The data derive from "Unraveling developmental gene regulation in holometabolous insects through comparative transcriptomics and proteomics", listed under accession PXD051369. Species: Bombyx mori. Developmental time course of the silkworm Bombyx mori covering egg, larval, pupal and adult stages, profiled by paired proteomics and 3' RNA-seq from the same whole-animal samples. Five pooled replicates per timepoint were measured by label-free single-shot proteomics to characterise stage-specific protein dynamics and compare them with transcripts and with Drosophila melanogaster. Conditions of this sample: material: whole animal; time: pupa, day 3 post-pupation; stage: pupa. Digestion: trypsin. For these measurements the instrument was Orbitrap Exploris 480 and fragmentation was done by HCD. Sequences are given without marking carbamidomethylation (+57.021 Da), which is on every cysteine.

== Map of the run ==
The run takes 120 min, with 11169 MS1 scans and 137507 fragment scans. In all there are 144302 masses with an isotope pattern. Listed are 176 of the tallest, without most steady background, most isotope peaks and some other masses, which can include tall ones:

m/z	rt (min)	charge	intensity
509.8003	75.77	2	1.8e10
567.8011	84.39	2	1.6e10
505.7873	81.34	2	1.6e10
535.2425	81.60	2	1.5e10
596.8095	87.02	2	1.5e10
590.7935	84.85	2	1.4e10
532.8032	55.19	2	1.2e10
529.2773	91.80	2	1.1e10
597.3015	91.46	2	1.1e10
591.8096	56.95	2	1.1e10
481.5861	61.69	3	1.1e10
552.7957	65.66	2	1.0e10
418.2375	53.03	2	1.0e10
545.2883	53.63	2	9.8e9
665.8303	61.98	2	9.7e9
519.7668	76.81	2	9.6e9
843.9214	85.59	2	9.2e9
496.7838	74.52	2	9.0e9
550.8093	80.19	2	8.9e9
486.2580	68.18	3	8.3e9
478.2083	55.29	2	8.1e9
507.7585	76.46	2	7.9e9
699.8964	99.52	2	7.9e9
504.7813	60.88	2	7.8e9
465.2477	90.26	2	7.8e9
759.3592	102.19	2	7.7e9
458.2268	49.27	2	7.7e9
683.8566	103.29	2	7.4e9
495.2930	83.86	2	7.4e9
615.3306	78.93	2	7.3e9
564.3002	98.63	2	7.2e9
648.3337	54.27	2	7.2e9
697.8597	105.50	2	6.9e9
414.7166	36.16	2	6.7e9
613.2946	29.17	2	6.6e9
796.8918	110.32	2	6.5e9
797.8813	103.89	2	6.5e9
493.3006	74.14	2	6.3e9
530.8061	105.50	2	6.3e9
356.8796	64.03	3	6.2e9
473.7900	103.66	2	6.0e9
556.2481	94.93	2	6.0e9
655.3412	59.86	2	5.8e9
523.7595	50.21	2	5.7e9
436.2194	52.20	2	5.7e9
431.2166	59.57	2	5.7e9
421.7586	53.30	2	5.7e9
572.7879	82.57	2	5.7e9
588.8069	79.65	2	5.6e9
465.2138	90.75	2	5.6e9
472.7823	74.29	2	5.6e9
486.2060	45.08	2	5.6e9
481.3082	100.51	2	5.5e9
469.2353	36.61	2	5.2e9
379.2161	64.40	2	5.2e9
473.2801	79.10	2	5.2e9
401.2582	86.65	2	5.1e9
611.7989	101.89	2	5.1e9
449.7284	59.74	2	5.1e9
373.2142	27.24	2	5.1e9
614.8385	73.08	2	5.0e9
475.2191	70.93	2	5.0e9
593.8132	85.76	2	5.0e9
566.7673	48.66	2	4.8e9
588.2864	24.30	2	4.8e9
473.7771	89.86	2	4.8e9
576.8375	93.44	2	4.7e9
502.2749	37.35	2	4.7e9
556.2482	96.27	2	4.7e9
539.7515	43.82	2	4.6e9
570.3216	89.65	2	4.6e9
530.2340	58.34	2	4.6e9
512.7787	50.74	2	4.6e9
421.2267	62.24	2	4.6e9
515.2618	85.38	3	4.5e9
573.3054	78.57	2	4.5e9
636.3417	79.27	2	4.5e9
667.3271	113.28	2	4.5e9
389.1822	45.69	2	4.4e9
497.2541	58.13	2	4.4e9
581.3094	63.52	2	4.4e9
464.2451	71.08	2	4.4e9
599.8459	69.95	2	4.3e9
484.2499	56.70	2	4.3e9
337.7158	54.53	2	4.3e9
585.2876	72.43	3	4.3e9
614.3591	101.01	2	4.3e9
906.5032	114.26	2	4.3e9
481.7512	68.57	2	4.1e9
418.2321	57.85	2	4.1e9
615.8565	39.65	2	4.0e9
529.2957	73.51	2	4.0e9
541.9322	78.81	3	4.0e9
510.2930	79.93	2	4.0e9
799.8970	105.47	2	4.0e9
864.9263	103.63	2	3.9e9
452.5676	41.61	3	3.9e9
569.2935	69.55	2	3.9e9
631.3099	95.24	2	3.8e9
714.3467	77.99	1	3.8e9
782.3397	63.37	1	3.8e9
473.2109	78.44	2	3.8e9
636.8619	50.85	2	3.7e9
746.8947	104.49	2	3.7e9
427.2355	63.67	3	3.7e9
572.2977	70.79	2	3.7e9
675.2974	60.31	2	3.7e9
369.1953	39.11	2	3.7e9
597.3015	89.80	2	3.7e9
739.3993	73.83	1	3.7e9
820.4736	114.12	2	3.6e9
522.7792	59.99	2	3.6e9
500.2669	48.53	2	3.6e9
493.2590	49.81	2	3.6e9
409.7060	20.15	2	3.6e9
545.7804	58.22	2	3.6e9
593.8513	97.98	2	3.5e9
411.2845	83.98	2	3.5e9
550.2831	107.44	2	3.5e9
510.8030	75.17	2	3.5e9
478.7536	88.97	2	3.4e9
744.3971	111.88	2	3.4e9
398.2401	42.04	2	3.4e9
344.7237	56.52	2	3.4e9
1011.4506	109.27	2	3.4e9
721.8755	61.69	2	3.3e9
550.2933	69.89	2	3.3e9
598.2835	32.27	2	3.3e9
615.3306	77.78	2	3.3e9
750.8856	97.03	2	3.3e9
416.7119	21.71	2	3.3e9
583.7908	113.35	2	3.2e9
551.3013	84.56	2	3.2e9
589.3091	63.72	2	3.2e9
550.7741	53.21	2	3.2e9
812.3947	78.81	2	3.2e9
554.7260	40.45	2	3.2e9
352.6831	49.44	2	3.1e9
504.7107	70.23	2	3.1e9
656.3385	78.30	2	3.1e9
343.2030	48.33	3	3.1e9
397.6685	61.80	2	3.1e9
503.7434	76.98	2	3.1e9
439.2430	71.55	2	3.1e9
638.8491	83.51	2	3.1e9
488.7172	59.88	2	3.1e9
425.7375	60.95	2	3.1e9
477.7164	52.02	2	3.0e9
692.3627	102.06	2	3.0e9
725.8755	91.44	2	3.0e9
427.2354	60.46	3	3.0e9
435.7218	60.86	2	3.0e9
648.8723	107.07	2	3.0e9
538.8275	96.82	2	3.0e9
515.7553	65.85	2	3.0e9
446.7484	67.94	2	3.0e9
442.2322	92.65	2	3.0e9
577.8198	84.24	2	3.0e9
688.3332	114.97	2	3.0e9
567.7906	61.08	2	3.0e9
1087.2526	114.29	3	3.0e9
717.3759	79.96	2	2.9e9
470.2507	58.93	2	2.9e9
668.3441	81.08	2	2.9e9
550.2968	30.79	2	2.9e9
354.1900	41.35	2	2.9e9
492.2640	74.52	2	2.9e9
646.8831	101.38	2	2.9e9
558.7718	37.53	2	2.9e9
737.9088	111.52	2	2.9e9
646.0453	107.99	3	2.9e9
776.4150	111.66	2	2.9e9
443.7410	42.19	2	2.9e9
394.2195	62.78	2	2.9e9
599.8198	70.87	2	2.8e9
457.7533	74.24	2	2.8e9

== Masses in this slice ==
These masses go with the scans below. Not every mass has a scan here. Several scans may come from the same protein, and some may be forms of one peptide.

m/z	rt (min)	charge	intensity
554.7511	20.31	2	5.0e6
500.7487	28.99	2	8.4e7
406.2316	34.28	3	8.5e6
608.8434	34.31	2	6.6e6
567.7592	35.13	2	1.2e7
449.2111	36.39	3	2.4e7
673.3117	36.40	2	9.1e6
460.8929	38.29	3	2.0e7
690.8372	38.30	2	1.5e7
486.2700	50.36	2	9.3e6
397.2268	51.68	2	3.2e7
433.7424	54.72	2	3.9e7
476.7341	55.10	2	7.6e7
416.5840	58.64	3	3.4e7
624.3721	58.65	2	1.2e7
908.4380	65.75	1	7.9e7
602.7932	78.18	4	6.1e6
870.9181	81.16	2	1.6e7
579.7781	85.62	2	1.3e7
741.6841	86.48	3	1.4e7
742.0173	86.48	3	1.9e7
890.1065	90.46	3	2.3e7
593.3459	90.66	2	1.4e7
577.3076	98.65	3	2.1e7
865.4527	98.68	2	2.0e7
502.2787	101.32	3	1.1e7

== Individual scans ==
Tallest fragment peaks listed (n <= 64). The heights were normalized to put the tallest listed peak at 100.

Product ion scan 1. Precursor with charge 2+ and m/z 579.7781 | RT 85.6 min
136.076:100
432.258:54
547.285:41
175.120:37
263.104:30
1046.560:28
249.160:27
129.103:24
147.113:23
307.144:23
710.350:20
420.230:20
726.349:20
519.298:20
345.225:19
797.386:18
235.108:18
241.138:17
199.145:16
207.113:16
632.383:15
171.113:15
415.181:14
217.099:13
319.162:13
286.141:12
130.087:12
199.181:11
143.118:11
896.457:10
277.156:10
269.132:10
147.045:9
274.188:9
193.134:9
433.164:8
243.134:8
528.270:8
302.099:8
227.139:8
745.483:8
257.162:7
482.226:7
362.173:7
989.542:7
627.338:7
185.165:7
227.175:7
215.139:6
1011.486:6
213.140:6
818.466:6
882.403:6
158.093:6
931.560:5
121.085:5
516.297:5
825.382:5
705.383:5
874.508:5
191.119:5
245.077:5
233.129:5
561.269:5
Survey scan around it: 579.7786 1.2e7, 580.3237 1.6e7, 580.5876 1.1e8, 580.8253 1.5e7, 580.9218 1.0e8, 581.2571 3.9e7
Assigned peaks: 147.11 y1 +K; 319.16 y3 +GD; 482.23 y4 +Y; 726.35 y6 +FP; 797.39 y7 +A; 896.46 y8 +V; 1011.49 y9 +D; 263.10 b2 +FD; 362.17 b3 +V; 129.10 y1-H2O; 130.09 y1-NH3; 561.27 y5-H2O; 235.11 a2; 136.08 imm. Y
Top candidate: FDVAFPYGDK (99%)
Probably co-isolated: IGDELIVLCK/2 at m/z 580.32, with 171.11 b2; 286.14 b3; 307.14 y2; 415.18 b4; 420.23 y3; 519.30 y4; 528.27 b5; 632.38 y5; 874.51 y7; 989.54 y8; 1046.56 y9

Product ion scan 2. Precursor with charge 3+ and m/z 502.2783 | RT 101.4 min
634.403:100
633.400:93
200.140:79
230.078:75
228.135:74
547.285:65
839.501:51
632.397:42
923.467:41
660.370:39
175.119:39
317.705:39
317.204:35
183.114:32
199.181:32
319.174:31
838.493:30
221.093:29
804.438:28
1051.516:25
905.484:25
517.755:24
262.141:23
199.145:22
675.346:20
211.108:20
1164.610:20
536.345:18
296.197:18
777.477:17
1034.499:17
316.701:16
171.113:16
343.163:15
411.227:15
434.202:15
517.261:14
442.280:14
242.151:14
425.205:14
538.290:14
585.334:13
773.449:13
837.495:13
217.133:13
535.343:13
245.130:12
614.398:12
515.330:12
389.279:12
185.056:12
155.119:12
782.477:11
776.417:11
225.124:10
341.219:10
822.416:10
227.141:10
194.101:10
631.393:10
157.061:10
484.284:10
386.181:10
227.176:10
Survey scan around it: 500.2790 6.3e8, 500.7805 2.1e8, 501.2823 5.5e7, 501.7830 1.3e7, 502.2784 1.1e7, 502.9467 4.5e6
Assigned peaks: 262.14 y2 +DK; 425.21 y3 +Y; 538.29 y4 +L; 675.35 y5 +H; 822.42 y6 +F; 923.47 y7 +T; 1051.52 y8 +Q; 1164.61 y9 +L; 228.14 b2 +IN; 341.22 b3 +I; 1034.50 y8-NH3; 517.26 y8-H2O^2; 517.76 y8-NH3^2; 211.11 b2-NH3; 200.14 a2; 386.18 TFH internal
Top candidate: INILQTFHLYDK (99%)

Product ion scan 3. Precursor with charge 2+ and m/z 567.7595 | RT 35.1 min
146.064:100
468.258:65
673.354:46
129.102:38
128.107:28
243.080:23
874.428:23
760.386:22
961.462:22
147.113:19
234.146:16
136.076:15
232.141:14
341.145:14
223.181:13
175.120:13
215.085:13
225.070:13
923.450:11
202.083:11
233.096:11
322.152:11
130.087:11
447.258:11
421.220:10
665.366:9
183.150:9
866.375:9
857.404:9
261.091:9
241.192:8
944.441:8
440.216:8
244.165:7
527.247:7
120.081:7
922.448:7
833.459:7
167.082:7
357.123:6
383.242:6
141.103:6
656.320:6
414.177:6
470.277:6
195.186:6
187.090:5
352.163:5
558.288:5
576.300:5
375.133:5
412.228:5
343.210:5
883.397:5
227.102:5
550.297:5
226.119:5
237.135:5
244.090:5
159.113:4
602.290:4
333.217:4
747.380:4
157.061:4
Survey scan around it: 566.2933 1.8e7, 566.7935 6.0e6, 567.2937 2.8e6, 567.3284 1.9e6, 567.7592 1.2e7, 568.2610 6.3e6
Assigned peaks: 147.11 y1 +K; 234.15 y2 +S; 333.22 y3 +V; 447.26 y4 +N; 576.30 y5 +E; 673.35 y6 +P; 760.39 y7 +S; 874.43 y8 +N; 961.46 y9 +S; 261.09 b2 +[Acetyl]-MS; 375.13 b3 +N; 129.10 y1-H2O; 130.09 y1-NH3; 558.29 y5-H2O; 857.40 y8-NH3; 944.44 y9-NH3; 243.08 b2-H2O; 357.12 b3-H2O; 146.06 a1; 233.10 a2; 202.08 SN internal; 227.10 PE internal; 341.15 PEN internal; 440.22 PENV internal; 527.25 PENVS internal
Top candidate: [Acetyl]-MSNSPENVSK (90%)

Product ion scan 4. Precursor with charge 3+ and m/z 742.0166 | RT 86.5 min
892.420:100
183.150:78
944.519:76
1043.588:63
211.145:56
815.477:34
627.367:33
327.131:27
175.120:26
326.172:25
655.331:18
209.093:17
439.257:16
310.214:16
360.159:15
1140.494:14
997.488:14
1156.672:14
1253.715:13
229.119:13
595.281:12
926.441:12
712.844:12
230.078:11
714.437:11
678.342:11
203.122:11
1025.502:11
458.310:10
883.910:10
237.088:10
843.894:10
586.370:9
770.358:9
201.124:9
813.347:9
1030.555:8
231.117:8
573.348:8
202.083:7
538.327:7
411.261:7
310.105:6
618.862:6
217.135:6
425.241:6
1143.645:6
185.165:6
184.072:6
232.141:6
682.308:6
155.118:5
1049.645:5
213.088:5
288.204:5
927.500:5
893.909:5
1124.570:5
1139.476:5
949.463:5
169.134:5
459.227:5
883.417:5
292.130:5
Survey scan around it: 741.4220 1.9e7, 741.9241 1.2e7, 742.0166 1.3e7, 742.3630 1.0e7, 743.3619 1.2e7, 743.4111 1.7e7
Assigned peaks: 175.12 y1 +R; 573.35 y4 +ELR; 655.33 y11^2; 712.84 y12^2 +D; 770.36 y13^2 +D; 843.89 y14^2 +F; 892.42 y15^2 +P; 997.49 y17^2 +PI; 230.08 b2 +ND; 327.13 b3 +P; 883.42 y15-H2O^2; 883.91 y15-NH3^2; 310.11 b3-NH3; 202.08 a2; 326.17 DPI internal; 360.16 PFD internal
Top candidate: NDPIPFDDSQGFTTDELRR selected as M+1 (99%)

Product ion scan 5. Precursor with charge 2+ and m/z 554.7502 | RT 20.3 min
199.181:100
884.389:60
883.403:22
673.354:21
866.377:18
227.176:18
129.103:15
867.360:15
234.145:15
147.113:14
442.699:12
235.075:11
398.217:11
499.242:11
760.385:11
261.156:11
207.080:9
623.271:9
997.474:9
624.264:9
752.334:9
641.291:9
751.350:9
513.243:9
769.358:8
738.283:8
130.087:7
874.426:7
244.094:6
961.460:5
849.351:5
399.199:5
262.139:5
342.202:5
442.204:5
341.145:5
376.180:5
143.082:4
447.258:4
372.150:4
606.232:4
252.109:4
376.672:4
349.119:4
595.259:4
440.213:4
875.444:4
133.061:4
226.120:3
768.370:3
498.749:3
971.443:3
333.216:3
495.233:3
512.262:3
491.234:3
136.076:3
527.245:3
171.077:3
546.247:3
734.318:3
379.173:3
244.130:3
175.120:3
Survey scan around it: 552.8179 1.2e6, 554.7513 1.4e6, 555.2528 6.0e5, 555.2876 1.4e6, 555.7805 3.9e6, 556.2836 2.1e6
Relative to scan 3, this peptide measures about 26.02 Da lighter. Recurring here: scan 3's y1, y2, y3, y4, y6, y7, y8 and y9. Moved by the same mass: scan 3's b2 to 235.08, b3 to 349.12.
Assigned peaks: 147.11 y1 +K; 234.15 y2 +S; 333.22 y3 +V; 447.26 y4 +N; 673.35 y6 +PE; 760.39 y7 +S; 874.43 y8 +N; 961.46 y9 +S; 235.08 b2 +M[Oxidation]S; 349.12 b3 +N; 129.10 y1-H2O; 130.09 y1-NH3; 171.08 b2-CH4SO; 372.15 b4-CH4SO; 207.08 a2
Top candidate: M[Oxidation]SNSPENVSK (99%)
Probably co-isolated: LIDQQNHNK/2 at m/z 555.29, with 227.18 b2; 261.16 y2; 342.20 b3; 398.22 y3; 512.26 y4; 768.37 y6; 883.40 y7

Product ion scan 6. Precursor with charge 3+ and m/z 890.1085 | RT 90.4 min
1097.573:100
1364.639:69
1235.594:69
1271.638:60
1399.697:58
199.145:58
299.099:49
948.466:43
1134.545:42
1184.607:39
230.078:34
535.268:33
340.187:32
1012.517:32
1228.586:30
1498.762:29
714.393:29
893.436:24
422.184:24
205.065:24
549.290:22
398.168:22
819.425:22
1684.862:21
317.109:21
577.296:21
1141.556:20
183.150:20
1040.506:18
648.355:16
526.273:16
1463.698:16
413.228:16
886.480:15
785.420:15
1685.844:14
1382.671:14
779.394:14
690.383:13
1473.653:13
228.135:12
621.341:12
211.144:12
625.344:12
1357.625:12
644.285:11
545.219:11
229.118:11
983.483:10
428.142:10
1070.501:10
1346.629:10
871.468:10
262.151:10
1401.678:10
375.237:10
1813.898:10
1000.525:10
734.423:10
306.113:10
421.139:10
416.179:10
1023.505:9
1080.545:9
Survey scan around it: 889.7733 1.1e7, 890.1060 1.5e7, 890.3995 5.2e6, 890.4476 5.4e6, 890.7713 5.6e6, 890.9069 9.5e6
Assigned peaks: none
Top candidate: no confident match
Part of the spectrum fits: NDSVETWEEISDTVR/2 at m/z 890.40, with 230.08 b2; 317.11 b3; 375.24 y3; 416.18 b4; 545.22 b5; 577.30 y5; 690.38 y6; 819.43 y7; 948.47 y8; 1134.55 y9; 1235.59 y10; 1364.64 y11; 1463.70 y12

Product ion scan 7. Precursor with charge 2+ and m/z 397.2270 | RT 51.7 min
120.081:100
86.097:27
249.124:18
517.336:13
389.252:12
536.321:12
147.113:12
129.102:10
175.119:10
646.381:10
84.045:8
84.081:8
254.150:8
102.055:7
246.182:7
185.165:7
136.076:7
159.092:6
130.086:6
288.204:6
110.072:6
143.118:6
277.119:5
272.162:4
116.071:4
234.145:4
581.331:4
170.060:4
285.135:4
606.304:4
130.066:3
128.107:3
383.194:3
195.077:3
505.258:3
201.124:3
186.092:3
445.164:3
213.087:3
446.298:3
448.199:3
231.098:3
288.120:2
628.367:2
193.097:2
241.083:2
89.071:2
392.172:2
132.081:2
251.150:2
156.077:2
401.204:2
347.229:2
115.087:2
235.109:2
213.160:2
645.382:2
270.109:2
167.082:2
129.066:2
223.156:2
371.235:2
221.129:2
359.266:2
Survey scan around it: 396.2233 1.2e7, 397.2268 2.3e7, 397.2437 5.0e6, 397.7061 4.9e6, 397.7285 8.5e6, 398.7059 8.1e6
Assigned peaks: 147.11 y1 +K; 246.18 y2 +V; 359.27 y3 +L; 446.30 y4 +S; 517.34 y5 +A; 646.38 y6 +E; 277.12 b2 +FE; 129.10 y1-H2O; 130.09 y1-NH3; 628.37 y6-H2O; 249.12 a2; 185.17 LV-CO internal; 201.12 SL internal; 213.16 LV internal; 254.15 ASL-H2O internal; 270.11 EAS-H2O internal; 272.16 ASL internal; 288.12 EAS internal; 401.20 EASL internal; 84.05 imm. E-H2O; 84.08 imm. K-NH3; 86.10 imm. L/I; 102.06 imm. E; 120.08 imm. F
Top candidate: FEASLVK (98%)

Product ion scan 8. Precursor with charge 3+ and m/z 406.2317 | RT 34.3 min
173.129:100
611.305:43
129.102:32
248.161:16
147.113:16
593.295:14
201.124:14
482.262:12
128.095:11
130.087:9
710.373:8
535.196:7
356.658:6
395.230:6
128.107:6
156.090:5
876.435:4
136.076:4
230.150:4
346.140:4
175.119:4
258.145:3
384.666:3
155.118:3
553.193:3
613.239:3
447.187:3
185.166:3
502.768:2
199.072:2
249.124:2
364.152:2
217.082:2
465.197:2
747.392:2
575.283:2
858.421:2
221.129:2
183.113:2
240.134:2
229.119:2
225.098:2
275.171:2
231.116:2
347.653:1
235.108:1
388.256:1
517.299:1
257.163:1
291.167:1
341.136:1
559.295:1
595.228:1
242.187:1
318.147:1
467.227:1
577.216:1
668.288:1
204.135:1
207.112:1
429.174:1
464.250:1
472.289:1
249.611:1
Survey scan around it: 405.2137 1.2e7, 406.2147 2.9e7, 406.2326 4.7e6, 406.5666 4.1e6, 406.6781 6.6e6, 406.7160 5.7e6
Assigned peaks: 147.11 y1 +K; 275.17 y2 +Q; 388.26 y3 +L; 517.30 y4 +E; 747.39 y6 +TE; 876.44 y7 +E; 502.77 y8^2 +K; 129.10 y1-H2O; 130.09 y1-NH3; 257.16 y2-H2O; 258.15 y2-NH3; 858.42 y7-H2O; 185.17 a2
Top candidate: VLKETEELQK (90%)

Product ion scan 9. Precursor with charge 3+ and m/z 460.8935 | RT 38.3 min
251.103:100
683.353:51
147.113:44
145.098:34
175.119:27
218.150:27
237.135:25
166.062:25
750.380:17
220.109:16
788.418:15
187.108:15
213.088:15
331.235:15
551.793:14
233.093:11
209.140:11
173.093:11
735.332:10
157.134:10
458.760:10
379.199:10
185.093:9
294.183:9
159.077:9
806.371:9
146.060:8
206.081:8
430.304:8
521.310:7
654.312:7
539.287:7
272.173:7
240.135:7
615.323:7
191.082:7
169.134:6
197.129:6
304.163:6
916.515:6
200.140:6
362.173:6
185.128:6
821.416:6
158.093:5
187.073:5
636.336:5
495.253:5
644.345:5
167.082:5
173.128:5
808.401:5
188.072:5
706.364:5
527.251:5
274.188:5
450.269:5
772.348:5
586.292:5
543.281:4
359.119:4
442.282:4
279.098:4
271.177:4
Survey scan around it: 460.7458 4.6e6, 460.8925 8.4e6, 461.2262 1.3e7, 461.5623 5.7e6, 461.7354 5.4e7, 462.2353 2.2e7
Assigned peaks: 147.11 y1 +K; 218.15 y2 +A; 331.24 y3 +L; 430.30 y4 +V; 788.42 y7 +DNE; 916.52 y8 +K; 458.76 y8^2; 551.79 y10^2 +GE; 279.10 b2 +DY; 200.14 y2-H2O; 543.28 y10-NH3^2; 251.10 a2; 359.12 DNE internal
Top candidate: DYGEKDNEVLAK (99%)
Probably co-isolated: TANDAGVFK/2 at m/z 461.74, with 173.09 b2; 294.18 y2; 521.31 y5; 636.34 y6; 750.38 y7; 821.42 y8

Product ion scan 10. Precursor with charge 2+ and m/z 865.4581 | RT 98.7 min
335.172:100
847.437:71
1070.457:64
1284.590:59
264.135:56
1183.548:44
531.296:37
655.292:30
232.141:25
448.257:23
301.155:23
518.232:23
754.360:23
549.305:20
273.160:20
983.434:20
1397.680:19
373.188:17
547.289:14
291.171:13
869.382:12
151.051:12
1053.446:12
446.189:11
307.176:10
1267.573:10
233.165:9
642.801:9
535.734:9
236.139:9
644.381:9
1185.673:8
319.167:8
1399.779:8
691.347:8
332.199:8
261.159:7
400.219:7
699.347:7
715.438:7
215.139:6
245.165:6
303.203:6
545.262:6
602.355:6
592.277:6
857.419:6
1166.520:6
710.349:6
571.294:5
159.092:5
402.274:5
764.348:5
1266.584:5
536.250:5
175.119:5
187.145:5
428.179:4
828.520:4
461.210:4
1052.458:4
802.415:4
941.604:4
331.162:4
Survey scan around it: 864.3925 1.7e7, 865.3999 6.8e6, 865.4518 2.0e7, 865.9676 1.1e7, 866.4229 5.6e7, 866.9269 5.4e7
Assigned peaks: 303.20 y3 +GVK; 402.27 y4 +V; 602.36 y6 +AE; 715.44 y7 +I; 828.52 y8 +L; 941.60 y9 +L; 1185.67 y11 +DE; 1399.78 y13 +DV; 331.16 b3 +DSK; 446.19 b4 +D; 545.26 b5 +V; 428.18 b4-H2O
Top candidate: DSKDVDELLIAEVGVK (90%)

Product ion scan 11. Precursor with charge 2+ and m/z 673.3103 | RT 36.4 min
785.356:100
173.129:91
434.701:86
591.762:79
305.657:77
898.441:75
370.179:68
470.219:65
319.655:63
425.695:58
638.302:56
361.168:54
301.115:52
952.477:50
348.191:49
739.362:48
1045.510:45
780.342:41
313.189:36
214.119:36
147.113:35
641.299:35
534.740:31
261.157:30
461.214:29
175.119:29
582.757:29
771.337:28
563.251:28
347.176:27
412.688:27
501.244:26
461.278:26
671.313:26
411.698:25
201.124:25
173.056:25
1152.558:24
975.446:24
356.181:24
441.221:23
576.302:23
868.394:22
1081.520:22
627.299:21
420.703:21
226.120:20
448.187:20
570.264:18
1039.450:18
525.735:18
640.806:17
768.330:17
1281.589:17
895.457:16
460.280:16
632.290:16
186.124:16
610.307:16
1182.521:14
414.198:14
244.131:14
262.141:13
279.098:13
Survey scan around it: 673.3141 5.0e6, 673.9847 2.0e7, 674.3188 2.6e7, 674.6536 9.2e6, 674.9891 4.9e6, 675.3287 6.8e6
Assigned peaks: 175.12 y1 +R; 441.22 y3 +HE; 570.26 y4 +E; 671.31 y5 +T; 785.36 y6 +N; 898.44 y7 +I; 1045.51 y8 +F; 173.06 b2 +GD; 301.12 b3 +Q; 448.19 b4 +F; 768.33 y6-NH3
Top candidate: GDQFINTEHER (99%)
Probably co-isolated: GTRGEHTEAEGGVYDISNK/3 at m/z 673.98, with 147.11 y1; 261.16 y2; 348.19 y3; 501.24 b5; 576.30 y5; 638.30 b6; 739.36 y6; 868.39 b8; 895.46 y8; 952.48 y9; 1081.52 y10; 1152.56 y11; 1182.52 b12; 1281.59 b13

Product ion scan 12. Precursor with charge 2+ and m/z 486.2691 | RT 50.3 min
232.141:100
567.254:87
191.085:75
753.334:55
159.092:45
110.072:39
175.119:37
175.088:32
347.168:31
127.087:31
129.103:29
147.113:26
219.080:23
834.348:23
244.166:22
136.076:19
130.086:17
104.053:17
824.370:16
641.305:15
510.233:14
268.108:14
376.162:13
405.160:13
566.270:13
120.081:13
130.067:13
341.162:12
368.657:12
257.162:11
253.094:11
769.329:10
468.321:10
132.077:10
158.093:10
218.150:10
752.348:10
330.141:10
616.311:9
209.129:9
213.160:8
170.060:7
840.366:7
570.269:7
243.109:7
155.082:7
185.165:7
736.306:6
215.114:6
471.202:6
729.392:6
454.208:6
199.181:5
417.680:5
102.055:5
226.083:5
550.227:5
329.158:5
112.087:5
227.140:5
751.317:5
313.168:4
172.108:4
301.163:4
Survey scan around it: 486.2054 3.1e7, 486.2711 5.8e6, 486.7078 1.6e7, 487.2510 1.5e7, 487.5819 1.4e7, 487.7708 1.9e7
Assigned peaks: 147.11 y1 +K; 218.15 y2 +A; 253.09 b2 +HD; 471.20 b4 +AF; 570.27 b5 +V; 641.31 b6 +A; 129.10 y1-H2O; 130.09 y1-NH3; 110.07 imm. H; 120.08 imm. F
Top candidate: HDAFVALAK (90%)

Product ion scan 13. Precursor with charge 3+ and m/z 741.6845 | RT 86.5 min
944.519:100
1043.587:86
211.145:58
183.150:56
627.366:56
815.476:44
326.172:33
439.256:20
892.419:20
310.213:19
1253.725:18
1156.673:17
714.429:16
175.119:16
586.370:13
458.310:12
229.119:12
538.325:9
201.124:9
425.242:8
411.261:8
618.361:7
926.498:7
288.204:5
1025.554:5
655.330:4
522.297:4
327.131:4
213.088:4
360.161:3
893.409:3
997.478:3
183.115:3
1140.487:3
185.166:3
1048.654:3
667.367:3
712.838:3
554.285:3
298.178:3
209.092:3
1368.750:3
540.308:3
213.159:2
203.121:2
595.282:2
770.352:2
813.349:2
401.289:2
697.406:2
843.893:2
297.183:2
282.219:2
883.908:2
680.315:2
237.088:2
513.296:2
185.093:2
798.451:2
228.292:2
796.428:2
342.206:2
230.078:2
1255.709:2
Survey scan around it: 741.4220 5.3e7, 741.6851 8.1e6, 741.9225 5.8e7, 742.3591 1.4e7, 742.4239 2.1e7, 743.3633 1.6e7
Assigned peaks: 175.12 y1 +R; 655.33 y11^2; 712.84 y12^2 +D; 770.35 y13^2 +D; 843.89 y14^2 +F; 892.42 y15^2 +P; 997.48 y17^2 +PI; 230.08 b2 +ND; 327.13 b3 +P; 883.91 y15-NH3^2
Top candidate: NDPIPFDDSQGFTTDELRR (90%)
Probably co-isolated: IDPLVETQQGLIR/2 at m/z 741.42, with 229.12 b2; 288.20 y2; 326.17 b3; 401.29 y3; 439.26 b4; 458.31 y4; 538.33 b5; 586.37 y5; 667.37 b6; 714.43 y6; 815.48 y7; 944.52 y8; 1043.59 y9; 1156.67 y10; 1253.73 y11; 1368.75 y12

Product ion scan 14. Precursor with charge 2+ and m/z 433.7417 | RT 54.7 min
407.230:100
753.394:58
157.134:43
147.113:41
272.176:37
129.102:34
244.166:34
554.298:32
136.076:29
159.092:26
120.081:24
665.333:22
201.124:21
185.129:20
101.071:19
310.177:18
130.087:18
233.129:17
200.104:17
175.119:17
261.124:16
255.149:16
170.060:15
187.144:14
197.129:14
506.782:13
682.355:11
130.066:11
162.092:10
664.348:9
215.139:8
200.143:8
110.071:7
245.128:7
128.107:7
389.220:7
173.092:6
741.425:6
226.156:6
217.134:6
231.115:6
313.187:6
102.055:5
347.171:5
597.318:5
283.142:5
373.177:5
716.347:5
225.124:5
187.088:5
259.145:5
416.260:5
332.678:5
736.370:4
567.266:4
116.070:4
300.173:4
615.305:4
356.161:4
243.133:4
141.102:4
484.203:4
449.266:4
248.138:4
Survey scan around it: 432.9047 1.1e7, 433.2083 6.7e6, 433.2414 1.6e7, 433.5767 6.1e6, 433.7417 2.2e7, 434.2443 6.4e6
Assigned peaks: 147.11 y1 +K; 310.18 y2 +Y; 407.23 y3 +P; 554.30 y4 +F; 682.36 y5 +Q; 753.39 y6 +A; 185.13 b2 +IA; 313.19 b3 +Q; 129.10 y1-H2O; 130.09 y1-NH3; 389.22 y3-H2O; 665.33 y5-NH3; 736.37 y6-NH3; 157.13 a2; 200.10 AQ internal; 217.13 FP-CO internal; 233.13 PY-CO internal; 245.13 FP internal; 261.12 PY internal; 347.17 AQF internal; 101.07 imm. Q; 120.08 imm. F; 136.08 imm. Y
Top candidate: IAQFPYK (99%)

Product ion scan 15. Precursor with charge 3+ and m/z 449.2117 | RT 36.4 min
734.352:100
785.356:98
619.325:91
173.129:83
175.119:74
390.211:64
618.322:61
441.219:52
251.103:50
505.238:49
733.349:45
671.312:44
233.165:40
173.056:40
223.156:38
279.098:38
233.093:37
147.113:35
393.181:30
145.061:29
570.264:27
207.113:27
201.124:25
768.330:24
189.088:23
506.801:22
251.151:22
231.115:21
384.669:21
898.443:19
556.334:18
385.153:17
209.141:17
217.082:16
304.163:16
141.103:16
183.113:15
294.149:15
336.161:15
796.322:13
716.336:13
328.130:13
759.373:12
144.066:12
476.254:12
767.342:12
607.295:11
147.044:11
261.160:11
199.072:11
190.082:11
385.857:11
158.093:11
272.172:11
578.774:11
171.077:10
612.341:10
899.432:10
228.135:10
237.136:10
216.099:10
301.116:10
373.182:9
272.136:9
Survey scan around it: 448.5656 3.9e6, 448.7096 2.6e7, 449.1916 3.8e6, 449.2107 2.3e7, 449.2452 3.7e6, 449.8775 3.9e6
The same neutral mass as scan 11, at another charge and at about the same time. Shared peaks include that scan's b2, b3, y1, y3, y4, y5, y6 and y7.
Assigned peaks: 175.12 y1 +R; 304.16 y2 +E; 441.22 y3 +H; 570.26 y4 +E; 671.31 y5 +T; 336.16 y5^2; 785.36 y6 +N; 393.18 y6^2; 898.44 y7 +I; 173.06 b2 +GD; 301.12 b3 +Q; 158.09 y1-NH3; 767.34 y6-H2O; 768.33 y6-NH3; 384.67 y6-NH3^2; 578.77 y9-NH3^2; 145.06 a2; 476.25 FINT internal
Top candidate: GDQFINTEHER (99%)

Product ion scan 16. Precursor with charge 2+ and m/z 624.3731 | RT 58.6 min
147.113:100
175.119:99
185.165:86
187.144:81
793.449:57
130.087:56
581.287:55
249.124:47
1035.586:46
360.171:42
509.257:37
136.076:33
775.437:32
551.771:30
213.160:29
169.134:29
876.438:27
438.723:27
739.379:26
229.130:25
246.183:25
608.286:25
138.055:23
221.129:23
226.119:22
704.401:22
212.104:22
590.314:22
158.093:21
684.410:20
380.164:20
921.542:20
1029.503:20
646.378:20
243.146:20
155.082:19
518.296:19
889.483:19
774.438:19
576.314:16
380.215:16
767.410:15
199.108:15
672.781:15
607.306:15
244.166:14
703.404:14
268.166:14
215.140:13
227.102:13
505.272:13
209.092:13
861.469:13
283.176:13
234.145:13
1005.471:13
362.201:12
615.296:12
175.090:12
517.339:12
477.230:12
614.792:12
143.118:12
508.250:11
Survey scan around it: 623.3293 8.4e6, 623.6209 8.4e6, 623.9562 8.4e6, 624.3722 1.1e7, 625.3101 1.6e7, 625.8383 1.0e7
Compared with scan 7, the neutral mass is about 454.29 Da heavier. Recurring here: that scan's y1, y2, y5 and y6.
Assigned peaks: 147.11 y1 +K; 246.18 y2 +V; 517.34 y5 +ASL; 646.38 y6 +E; 793.45 y7 +F; 921.54 y8 +K; 1035.59 y9 +N; 518.30 y9^2; 213.16 b2 +VI; 889.48 b8; 130.09 y1-NH3; 775.44 y7-H2O; 185.17 a2
Top candidate: VINKFEASLVK (99%)

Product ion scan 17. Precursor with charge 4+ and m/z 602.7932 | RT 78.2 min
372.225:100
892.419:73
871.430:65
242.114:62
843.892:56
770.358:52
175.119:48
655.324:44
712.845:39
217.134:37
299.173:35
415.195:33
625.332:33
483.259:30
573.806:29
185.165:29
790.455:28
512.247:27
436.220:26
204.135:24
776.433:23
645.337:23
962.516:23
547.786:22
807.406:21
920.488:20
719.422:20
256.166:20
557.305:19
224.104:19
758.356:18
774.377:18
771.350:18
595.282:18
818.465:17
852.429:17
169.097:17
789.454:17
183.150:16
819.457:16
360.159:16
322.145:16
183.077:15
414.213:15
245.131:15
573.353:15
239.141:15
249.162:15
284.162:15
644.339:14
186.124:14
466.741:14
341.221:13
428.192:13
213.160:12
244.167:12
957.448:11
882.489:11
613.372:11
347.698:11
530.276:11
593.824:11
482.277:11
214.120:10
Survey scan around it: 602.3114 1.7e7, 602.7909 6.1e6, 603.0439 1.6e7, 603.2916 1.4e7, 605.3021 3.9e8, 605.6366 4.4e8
Relative to scan 13, the neutral mass is about 185.11 Da heavier. Recurring here: scan 13's y1, y12^2, y13^2, y14^2 and y15^2. Shifted by that mass: that scan's b2 to 415.20 (b4 here), b3 to 512.25 (b5 here).
Assigned peaks: 175.12 y1 +R; 573.35 y4 +ELR; 547.79 y9^2; 712.85 y12^2 +DSQ; 770.36 y13^2 +D; 843.89 y14^2 +F; 892.42 y15^2 +P; 595.28 y15^3; 186.12 b2 +GK; 415.20 b4 +ND; 512.25 b5 +P; 625.33 b6 +I; 169.10 b2-NH3; 852.43 b8-NH3; 360.16 PFD internal
Top candidate: GKNDPIPFDDSQGFTTDELRR (99%)

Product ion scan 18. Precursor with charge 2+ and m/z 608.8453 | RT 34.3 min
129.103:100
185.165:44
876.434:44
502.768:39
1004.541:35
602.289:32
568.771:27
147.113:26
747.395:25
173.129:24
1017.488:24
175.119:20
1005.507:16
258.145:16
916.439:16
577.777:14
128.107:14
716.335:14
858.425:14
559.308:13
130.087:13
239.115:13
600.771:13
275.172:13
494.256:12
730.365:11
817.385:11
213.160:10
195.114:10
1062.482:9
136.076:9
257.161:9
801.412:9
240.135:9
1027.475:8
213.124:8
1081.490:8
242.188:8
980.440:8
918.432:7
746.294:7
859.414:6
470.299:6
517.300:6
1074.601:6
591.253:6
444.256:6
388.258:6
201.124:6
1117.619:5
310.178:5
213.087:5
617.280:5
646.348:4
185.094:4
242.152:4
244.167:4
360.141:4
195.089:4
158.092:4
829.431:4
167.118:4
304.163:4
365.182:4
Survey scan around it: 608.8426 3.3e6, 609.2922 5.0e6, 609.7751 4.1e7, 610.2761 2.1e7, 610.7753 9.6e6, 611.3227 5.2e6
The same neutral mass as scan 8, in a different charge state and at about the same time. The peaks in common include that scan's y1, y2, y3, y4, y6, y7 and y8^2.
Assigned peaks: 147.11 y1 +K; 275.17 y2 +Q; 388.26 y3 +L; 517.30 y4 +E; 646.35 y5 +E; 747.40 y6 +T; 876.43 y7 +E; 1004.54 y8 +K; 502.77 y8^2; 1117.62 y9 +L; 559.31 y9^2; 213.16 b2 +VL; 470.30 b4 +KE; 829.43 b7 +TEE; 129.10 y1-H2O; 130.09 y1-NH3; 257.16 y2-H2O; 258.15 y2-NH3; 730.37 y6-NH3; 858.43 y7-H2O; 859.41 y7-NH3; 494.26 y8-NH3^2; 185.17 a2; 242.15 LQ internal; 242.19 LK internal; 360.14 ETE internal
Top candidate: VLKETEELQK (99%)

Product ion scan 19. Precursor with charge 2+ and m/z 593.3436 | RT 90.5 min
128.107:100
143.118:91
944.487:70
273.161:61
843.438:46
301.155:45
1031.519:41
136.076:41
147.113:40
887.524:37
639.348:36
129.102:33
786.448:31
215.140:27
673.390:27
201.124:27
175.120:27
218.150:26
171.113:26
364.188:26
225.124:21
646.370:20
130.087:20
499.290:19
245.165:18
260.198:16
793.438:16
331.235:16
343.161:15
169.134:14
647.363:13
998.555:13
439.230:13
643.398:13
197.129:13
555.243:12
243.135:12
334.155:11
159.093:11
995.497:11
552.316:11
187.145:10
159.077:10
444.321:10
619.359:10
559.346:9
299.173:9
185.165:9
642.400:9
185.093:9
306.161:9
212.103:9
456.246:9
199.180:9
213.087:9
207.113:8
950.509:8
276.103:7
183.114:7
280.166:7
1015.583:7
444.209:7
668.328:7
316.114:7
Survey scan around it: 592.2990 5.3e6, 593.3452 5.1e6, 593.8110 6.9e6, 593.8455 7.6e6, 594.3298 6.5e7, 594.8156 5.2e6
Assigned peaks: 147.11 y1 +K; 218.15 y2 +A; 331.24 y3 +L; 444.32 y4 +L; 559.35 y5 +D; 673.39 y6 +N; 887.52 y8 +TL; 1015.58 y9 +Q; 171.11 b2 +GL; 299.17 b3 +Q; 129.10 y1-H2O; 130.09 y1-NH3; 201.12 y2-NH3; 998.56 y9-NH3; 499.29 y9-H2O^2; 143.12 a2; 343.16 LND internal; 444.21 TLND internal; 456.25 LNDL internal
Top candidate: GLQTLNDLLAK (99%)

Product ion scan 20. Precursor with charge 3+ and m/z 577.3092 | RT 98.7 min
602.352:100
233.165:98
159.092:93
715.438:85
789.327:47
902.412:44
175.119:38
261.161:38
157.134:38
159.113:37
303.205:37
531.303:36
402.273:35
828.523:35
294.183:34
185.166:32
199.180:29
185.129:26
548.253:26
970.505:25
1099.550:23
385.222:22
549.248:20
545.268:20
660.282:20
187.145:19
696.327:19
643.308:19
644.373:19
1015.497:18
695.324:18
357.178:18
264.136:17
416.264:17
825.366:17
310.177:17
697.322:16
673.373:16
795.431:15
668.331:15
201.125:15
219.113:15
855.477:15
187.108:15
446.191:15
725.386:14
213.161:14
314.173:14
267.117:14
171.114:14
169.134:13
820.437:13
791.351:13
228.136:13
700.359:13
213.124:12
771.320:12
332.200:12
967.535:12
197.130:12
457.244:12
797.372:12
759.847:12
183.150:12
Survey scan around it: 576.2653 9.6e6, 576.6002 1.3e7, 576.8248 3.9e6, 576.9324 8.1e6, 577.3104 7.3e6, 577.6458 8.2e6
Same neutral mass as scan 10, in a different charge state and at about the same time. The peaks in common include scan 10's b4, y3, y4, y6, y7 and y8.
Assigned peaks: 303.21 y3 +GVK; 402.27 y4 +V; 602.35 y6 +AE; 715.44 y7 +I; 828.52 y8 +L; 446.19 b4; 660.28 b6 +VD; 789.33 b7 +E; 902.41 b8 +L; 1015.50 b9 +L; 771.32 b7-H2O; 314.17 IAE internal; 357.18 AEVG internal
Top candidate: DSKDVDELLIAEVGVK (90%)

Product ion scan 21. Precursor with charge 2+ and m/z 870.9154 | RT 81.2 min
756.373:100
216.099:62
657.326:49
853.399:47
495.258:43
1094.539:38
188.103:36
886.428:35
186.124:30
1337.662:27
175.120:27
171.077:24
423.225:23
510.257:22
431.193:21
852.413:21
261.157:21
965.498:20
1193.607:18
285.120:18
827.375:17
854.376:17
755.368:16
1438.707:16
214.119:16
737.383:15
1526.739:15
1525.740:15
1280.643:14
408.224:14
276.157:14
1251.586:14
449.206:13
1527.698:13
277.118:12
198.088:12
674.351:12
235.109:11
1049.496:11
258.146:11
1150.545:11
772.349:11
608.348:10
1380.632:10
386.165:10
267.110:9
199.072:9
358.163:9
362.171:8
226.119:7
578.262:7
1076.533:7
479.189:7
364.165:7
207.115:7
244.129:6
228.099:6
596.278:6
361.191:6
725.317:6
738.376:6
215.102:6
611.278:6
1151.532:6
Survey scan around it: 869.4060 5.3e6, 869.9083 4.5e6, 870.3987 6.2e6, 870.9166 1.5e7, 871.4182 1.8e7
Assigned peaks: 261.16 y2 +NK; 408.22 y3 +F; 495.26 y4 +S; 608.35 y5 +I; 737.38 y6 +E; 852.41 y7 +D; 965.50 y8 +L; 1094.54 y9 +E; 1193.61 y10 +V; 1280.64 y11 +S; 1337.66 y12 +G; 1438.71 y13 +T; 1525.74 y14 +S; 216.10 b2 +NT; 244.13 y2-NH3; 1076.53 y9-H2O; 198.09 b2-H2O; 199.07 b2-NH3; 285.12 b3-H2O; 386.17 b4-H2O; 188.10 a2; 358.16 ELD internal; 1526.74 y14 isotope
Top candidate: NTSTGSVELDEISFNK (99%)

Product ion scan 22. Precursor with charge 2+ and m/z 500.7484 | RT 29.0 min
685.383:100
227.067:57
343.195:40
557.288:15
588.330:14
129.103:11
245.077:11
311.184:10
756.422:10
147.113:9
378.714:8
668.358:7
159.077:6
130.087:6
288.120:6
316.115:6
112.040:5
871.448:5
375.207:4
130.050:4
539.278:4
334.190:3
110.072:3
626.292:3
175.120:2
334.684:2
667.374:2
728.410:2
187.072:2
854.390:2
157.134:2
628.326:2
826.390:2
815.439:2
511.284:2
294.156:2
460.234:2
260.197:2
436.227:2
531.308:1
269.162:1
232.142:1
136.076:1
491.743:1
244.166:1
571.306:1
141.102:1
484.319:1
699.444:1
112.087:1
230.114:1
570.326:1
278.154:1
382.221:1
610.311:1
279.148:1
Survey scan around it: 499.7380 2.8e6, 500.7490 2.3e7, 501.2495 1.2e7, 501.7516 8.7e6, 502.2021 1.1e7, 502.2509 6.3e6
Assigned peaks: 147.11 y1 +K; 278.15 y2 +M; 375.21 y3 +P; 531.31 y4 +R; 588.33 y5 +G; 685.38 y6 +P; 343.20 y6^2; 756.42 y7 +A; 378.71 y7^2; 871.45 y8 +D; 436.23 y8^2; 130.05 b1 +[Acetyl]-S; 245.08 b2 +D; 316.12 b3 +A; 626.29 b6 +PGR; 854.39 b8 +PM; 129.10 y1-H2O; 130.09 y1-NH3; 571.31 y5-NH3; 668.36 y6-NH3; 334.68 y6-NH3^2; 227.07 b2-H2O; 288.12 a3; 826.39 a8; 491.74 parent-H2O^2; 159.08 DA-CO internal; 187.07 DA internal; 311.18 PGR internal; 382.22 APGR internal; 539.28 PGRPM internal; 112.09 imm. R-NH3
Top candidate: [Acetyl]-SDAPGRPMK (99%)

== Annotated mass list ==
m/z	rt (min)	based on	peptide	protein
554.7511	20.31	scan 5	M[Oxidation]SNSPENVSK	Uncharacterized protein (A0A8R1WGH0)
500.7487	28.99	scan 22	[Acetyl]-SDAPGRPMK	Uncharacterized protein (A0A8R1WGH0)
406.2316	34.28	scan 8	VLKETEELQK	Endoplasmic reticulum resident protein 29 (A0A8R1WIC2)
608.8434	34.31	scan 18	VLKETEELQK	Endoplasmic reticulum resident protein 29 (A0A8R1WIC2)
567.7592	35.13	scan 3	[Acetyl]-MSNSPENVSK	Uncharacterized protein (A0A8R1WGH0)
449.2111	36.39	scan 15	GDQFINTEHER	Endoplasmic reticulum resident protein 29 (A0A8R1WIC2)
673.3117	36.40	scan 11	GDQFINTEHER	Endoplasmic reticulum resident protein 29 (A0A8R1WIC2)
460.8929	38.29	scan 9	DYGEKDNEVLAK	Endoplasmic reticulum resident protein 29 (A0A8R1WIC2)
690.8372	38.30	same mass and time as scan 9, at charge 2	DYGEKDNEVLAK	Endoplasmic reticulum resident protein 29 (A0A8R1WIC2)
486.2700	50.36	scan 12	HDAFVALAK	Endoplasmic reticulum resident protein 29 (A0A8R1WIC2)
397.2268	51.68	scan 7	FEASLVK	Endoplasmic reticulum resident protein 29 (A0A8R1WIC2)
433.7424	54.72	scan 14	IAQFPYK	Uncharacterized protein (A0A8R1WGH0)
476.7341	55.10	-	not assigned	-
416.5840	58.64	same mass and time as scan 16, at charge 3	VINKFEASLVK	Endoplasmic reticulum resident protein 29 (A0A8R1WIC2)
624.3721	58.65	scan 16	VINKFEASLVK	Endoplasmic reticulum resident protein 29 (A0A8R1WIC2)
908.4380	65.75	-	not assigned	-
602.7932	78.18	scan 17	GKNDPIPFDDSQGFTTDELRR	Endoplasmic reticulum resident protein 29 (A0A8R1WIC2)
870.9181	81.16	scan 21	NTSTGSVELDEISFNK	Endoplasmic reticulum resident protein 29 (A0A8R1WIC2)
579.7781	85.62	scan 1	FDVAFPYGDK	Endoplasmic reticulum resident protein 29 (A0A8R1WIC2)
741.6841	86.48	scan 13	NDPIPFDDSQGFTTDELRR	Endoplasmic reticulum resident protein 29 (A0A8R1WIC2)
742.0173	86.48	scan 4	NDPIPFDDSQGFTTDELRR selected as M+1	Endoplasmic reticulum resident protein 29 (A0A8R1WIC2)
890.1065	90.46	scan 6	not assigned	-
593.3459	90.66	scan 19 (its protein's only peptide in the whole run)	GLQTLNDLLAK	maleylacetoacetate isomerase (Q1HPS2) (rests on one peptide)
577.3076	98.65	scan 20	DSKDVDELLIAEVGVK	Endoplasmic reticulum resident protein 29 (A0A8R1WIC2)
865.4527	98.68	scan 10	DSKDVDELLIAEVGVK	Endoplasmic reticulum resident protein 29 (A0A8R1WIC2)
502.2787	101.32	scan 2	INILQTFHLYDK	Endoplasmic reticulum resident protein 29 (A0A8R1WIC2)

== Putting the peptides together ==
- Scans 1, 2, 4, 7, 8, 9, 10, 11, 12, 13, 15, 16, 17, 18, 20 and 21: 12 peptides of Endoplasmic reticulum resident protein 29 (A0A8R1WIC2). These scans cover residues 21-94, 112-132, 169-178, 202-212 and 233-244 of its 254 residues.
- Scans 3, 5, 14 and 22: 3 peptides of Uncharacterized protein (101746841, A0A8R1WGH0). These scans cover residues 2-10, 19-25 and 54-63 of its 76 residues.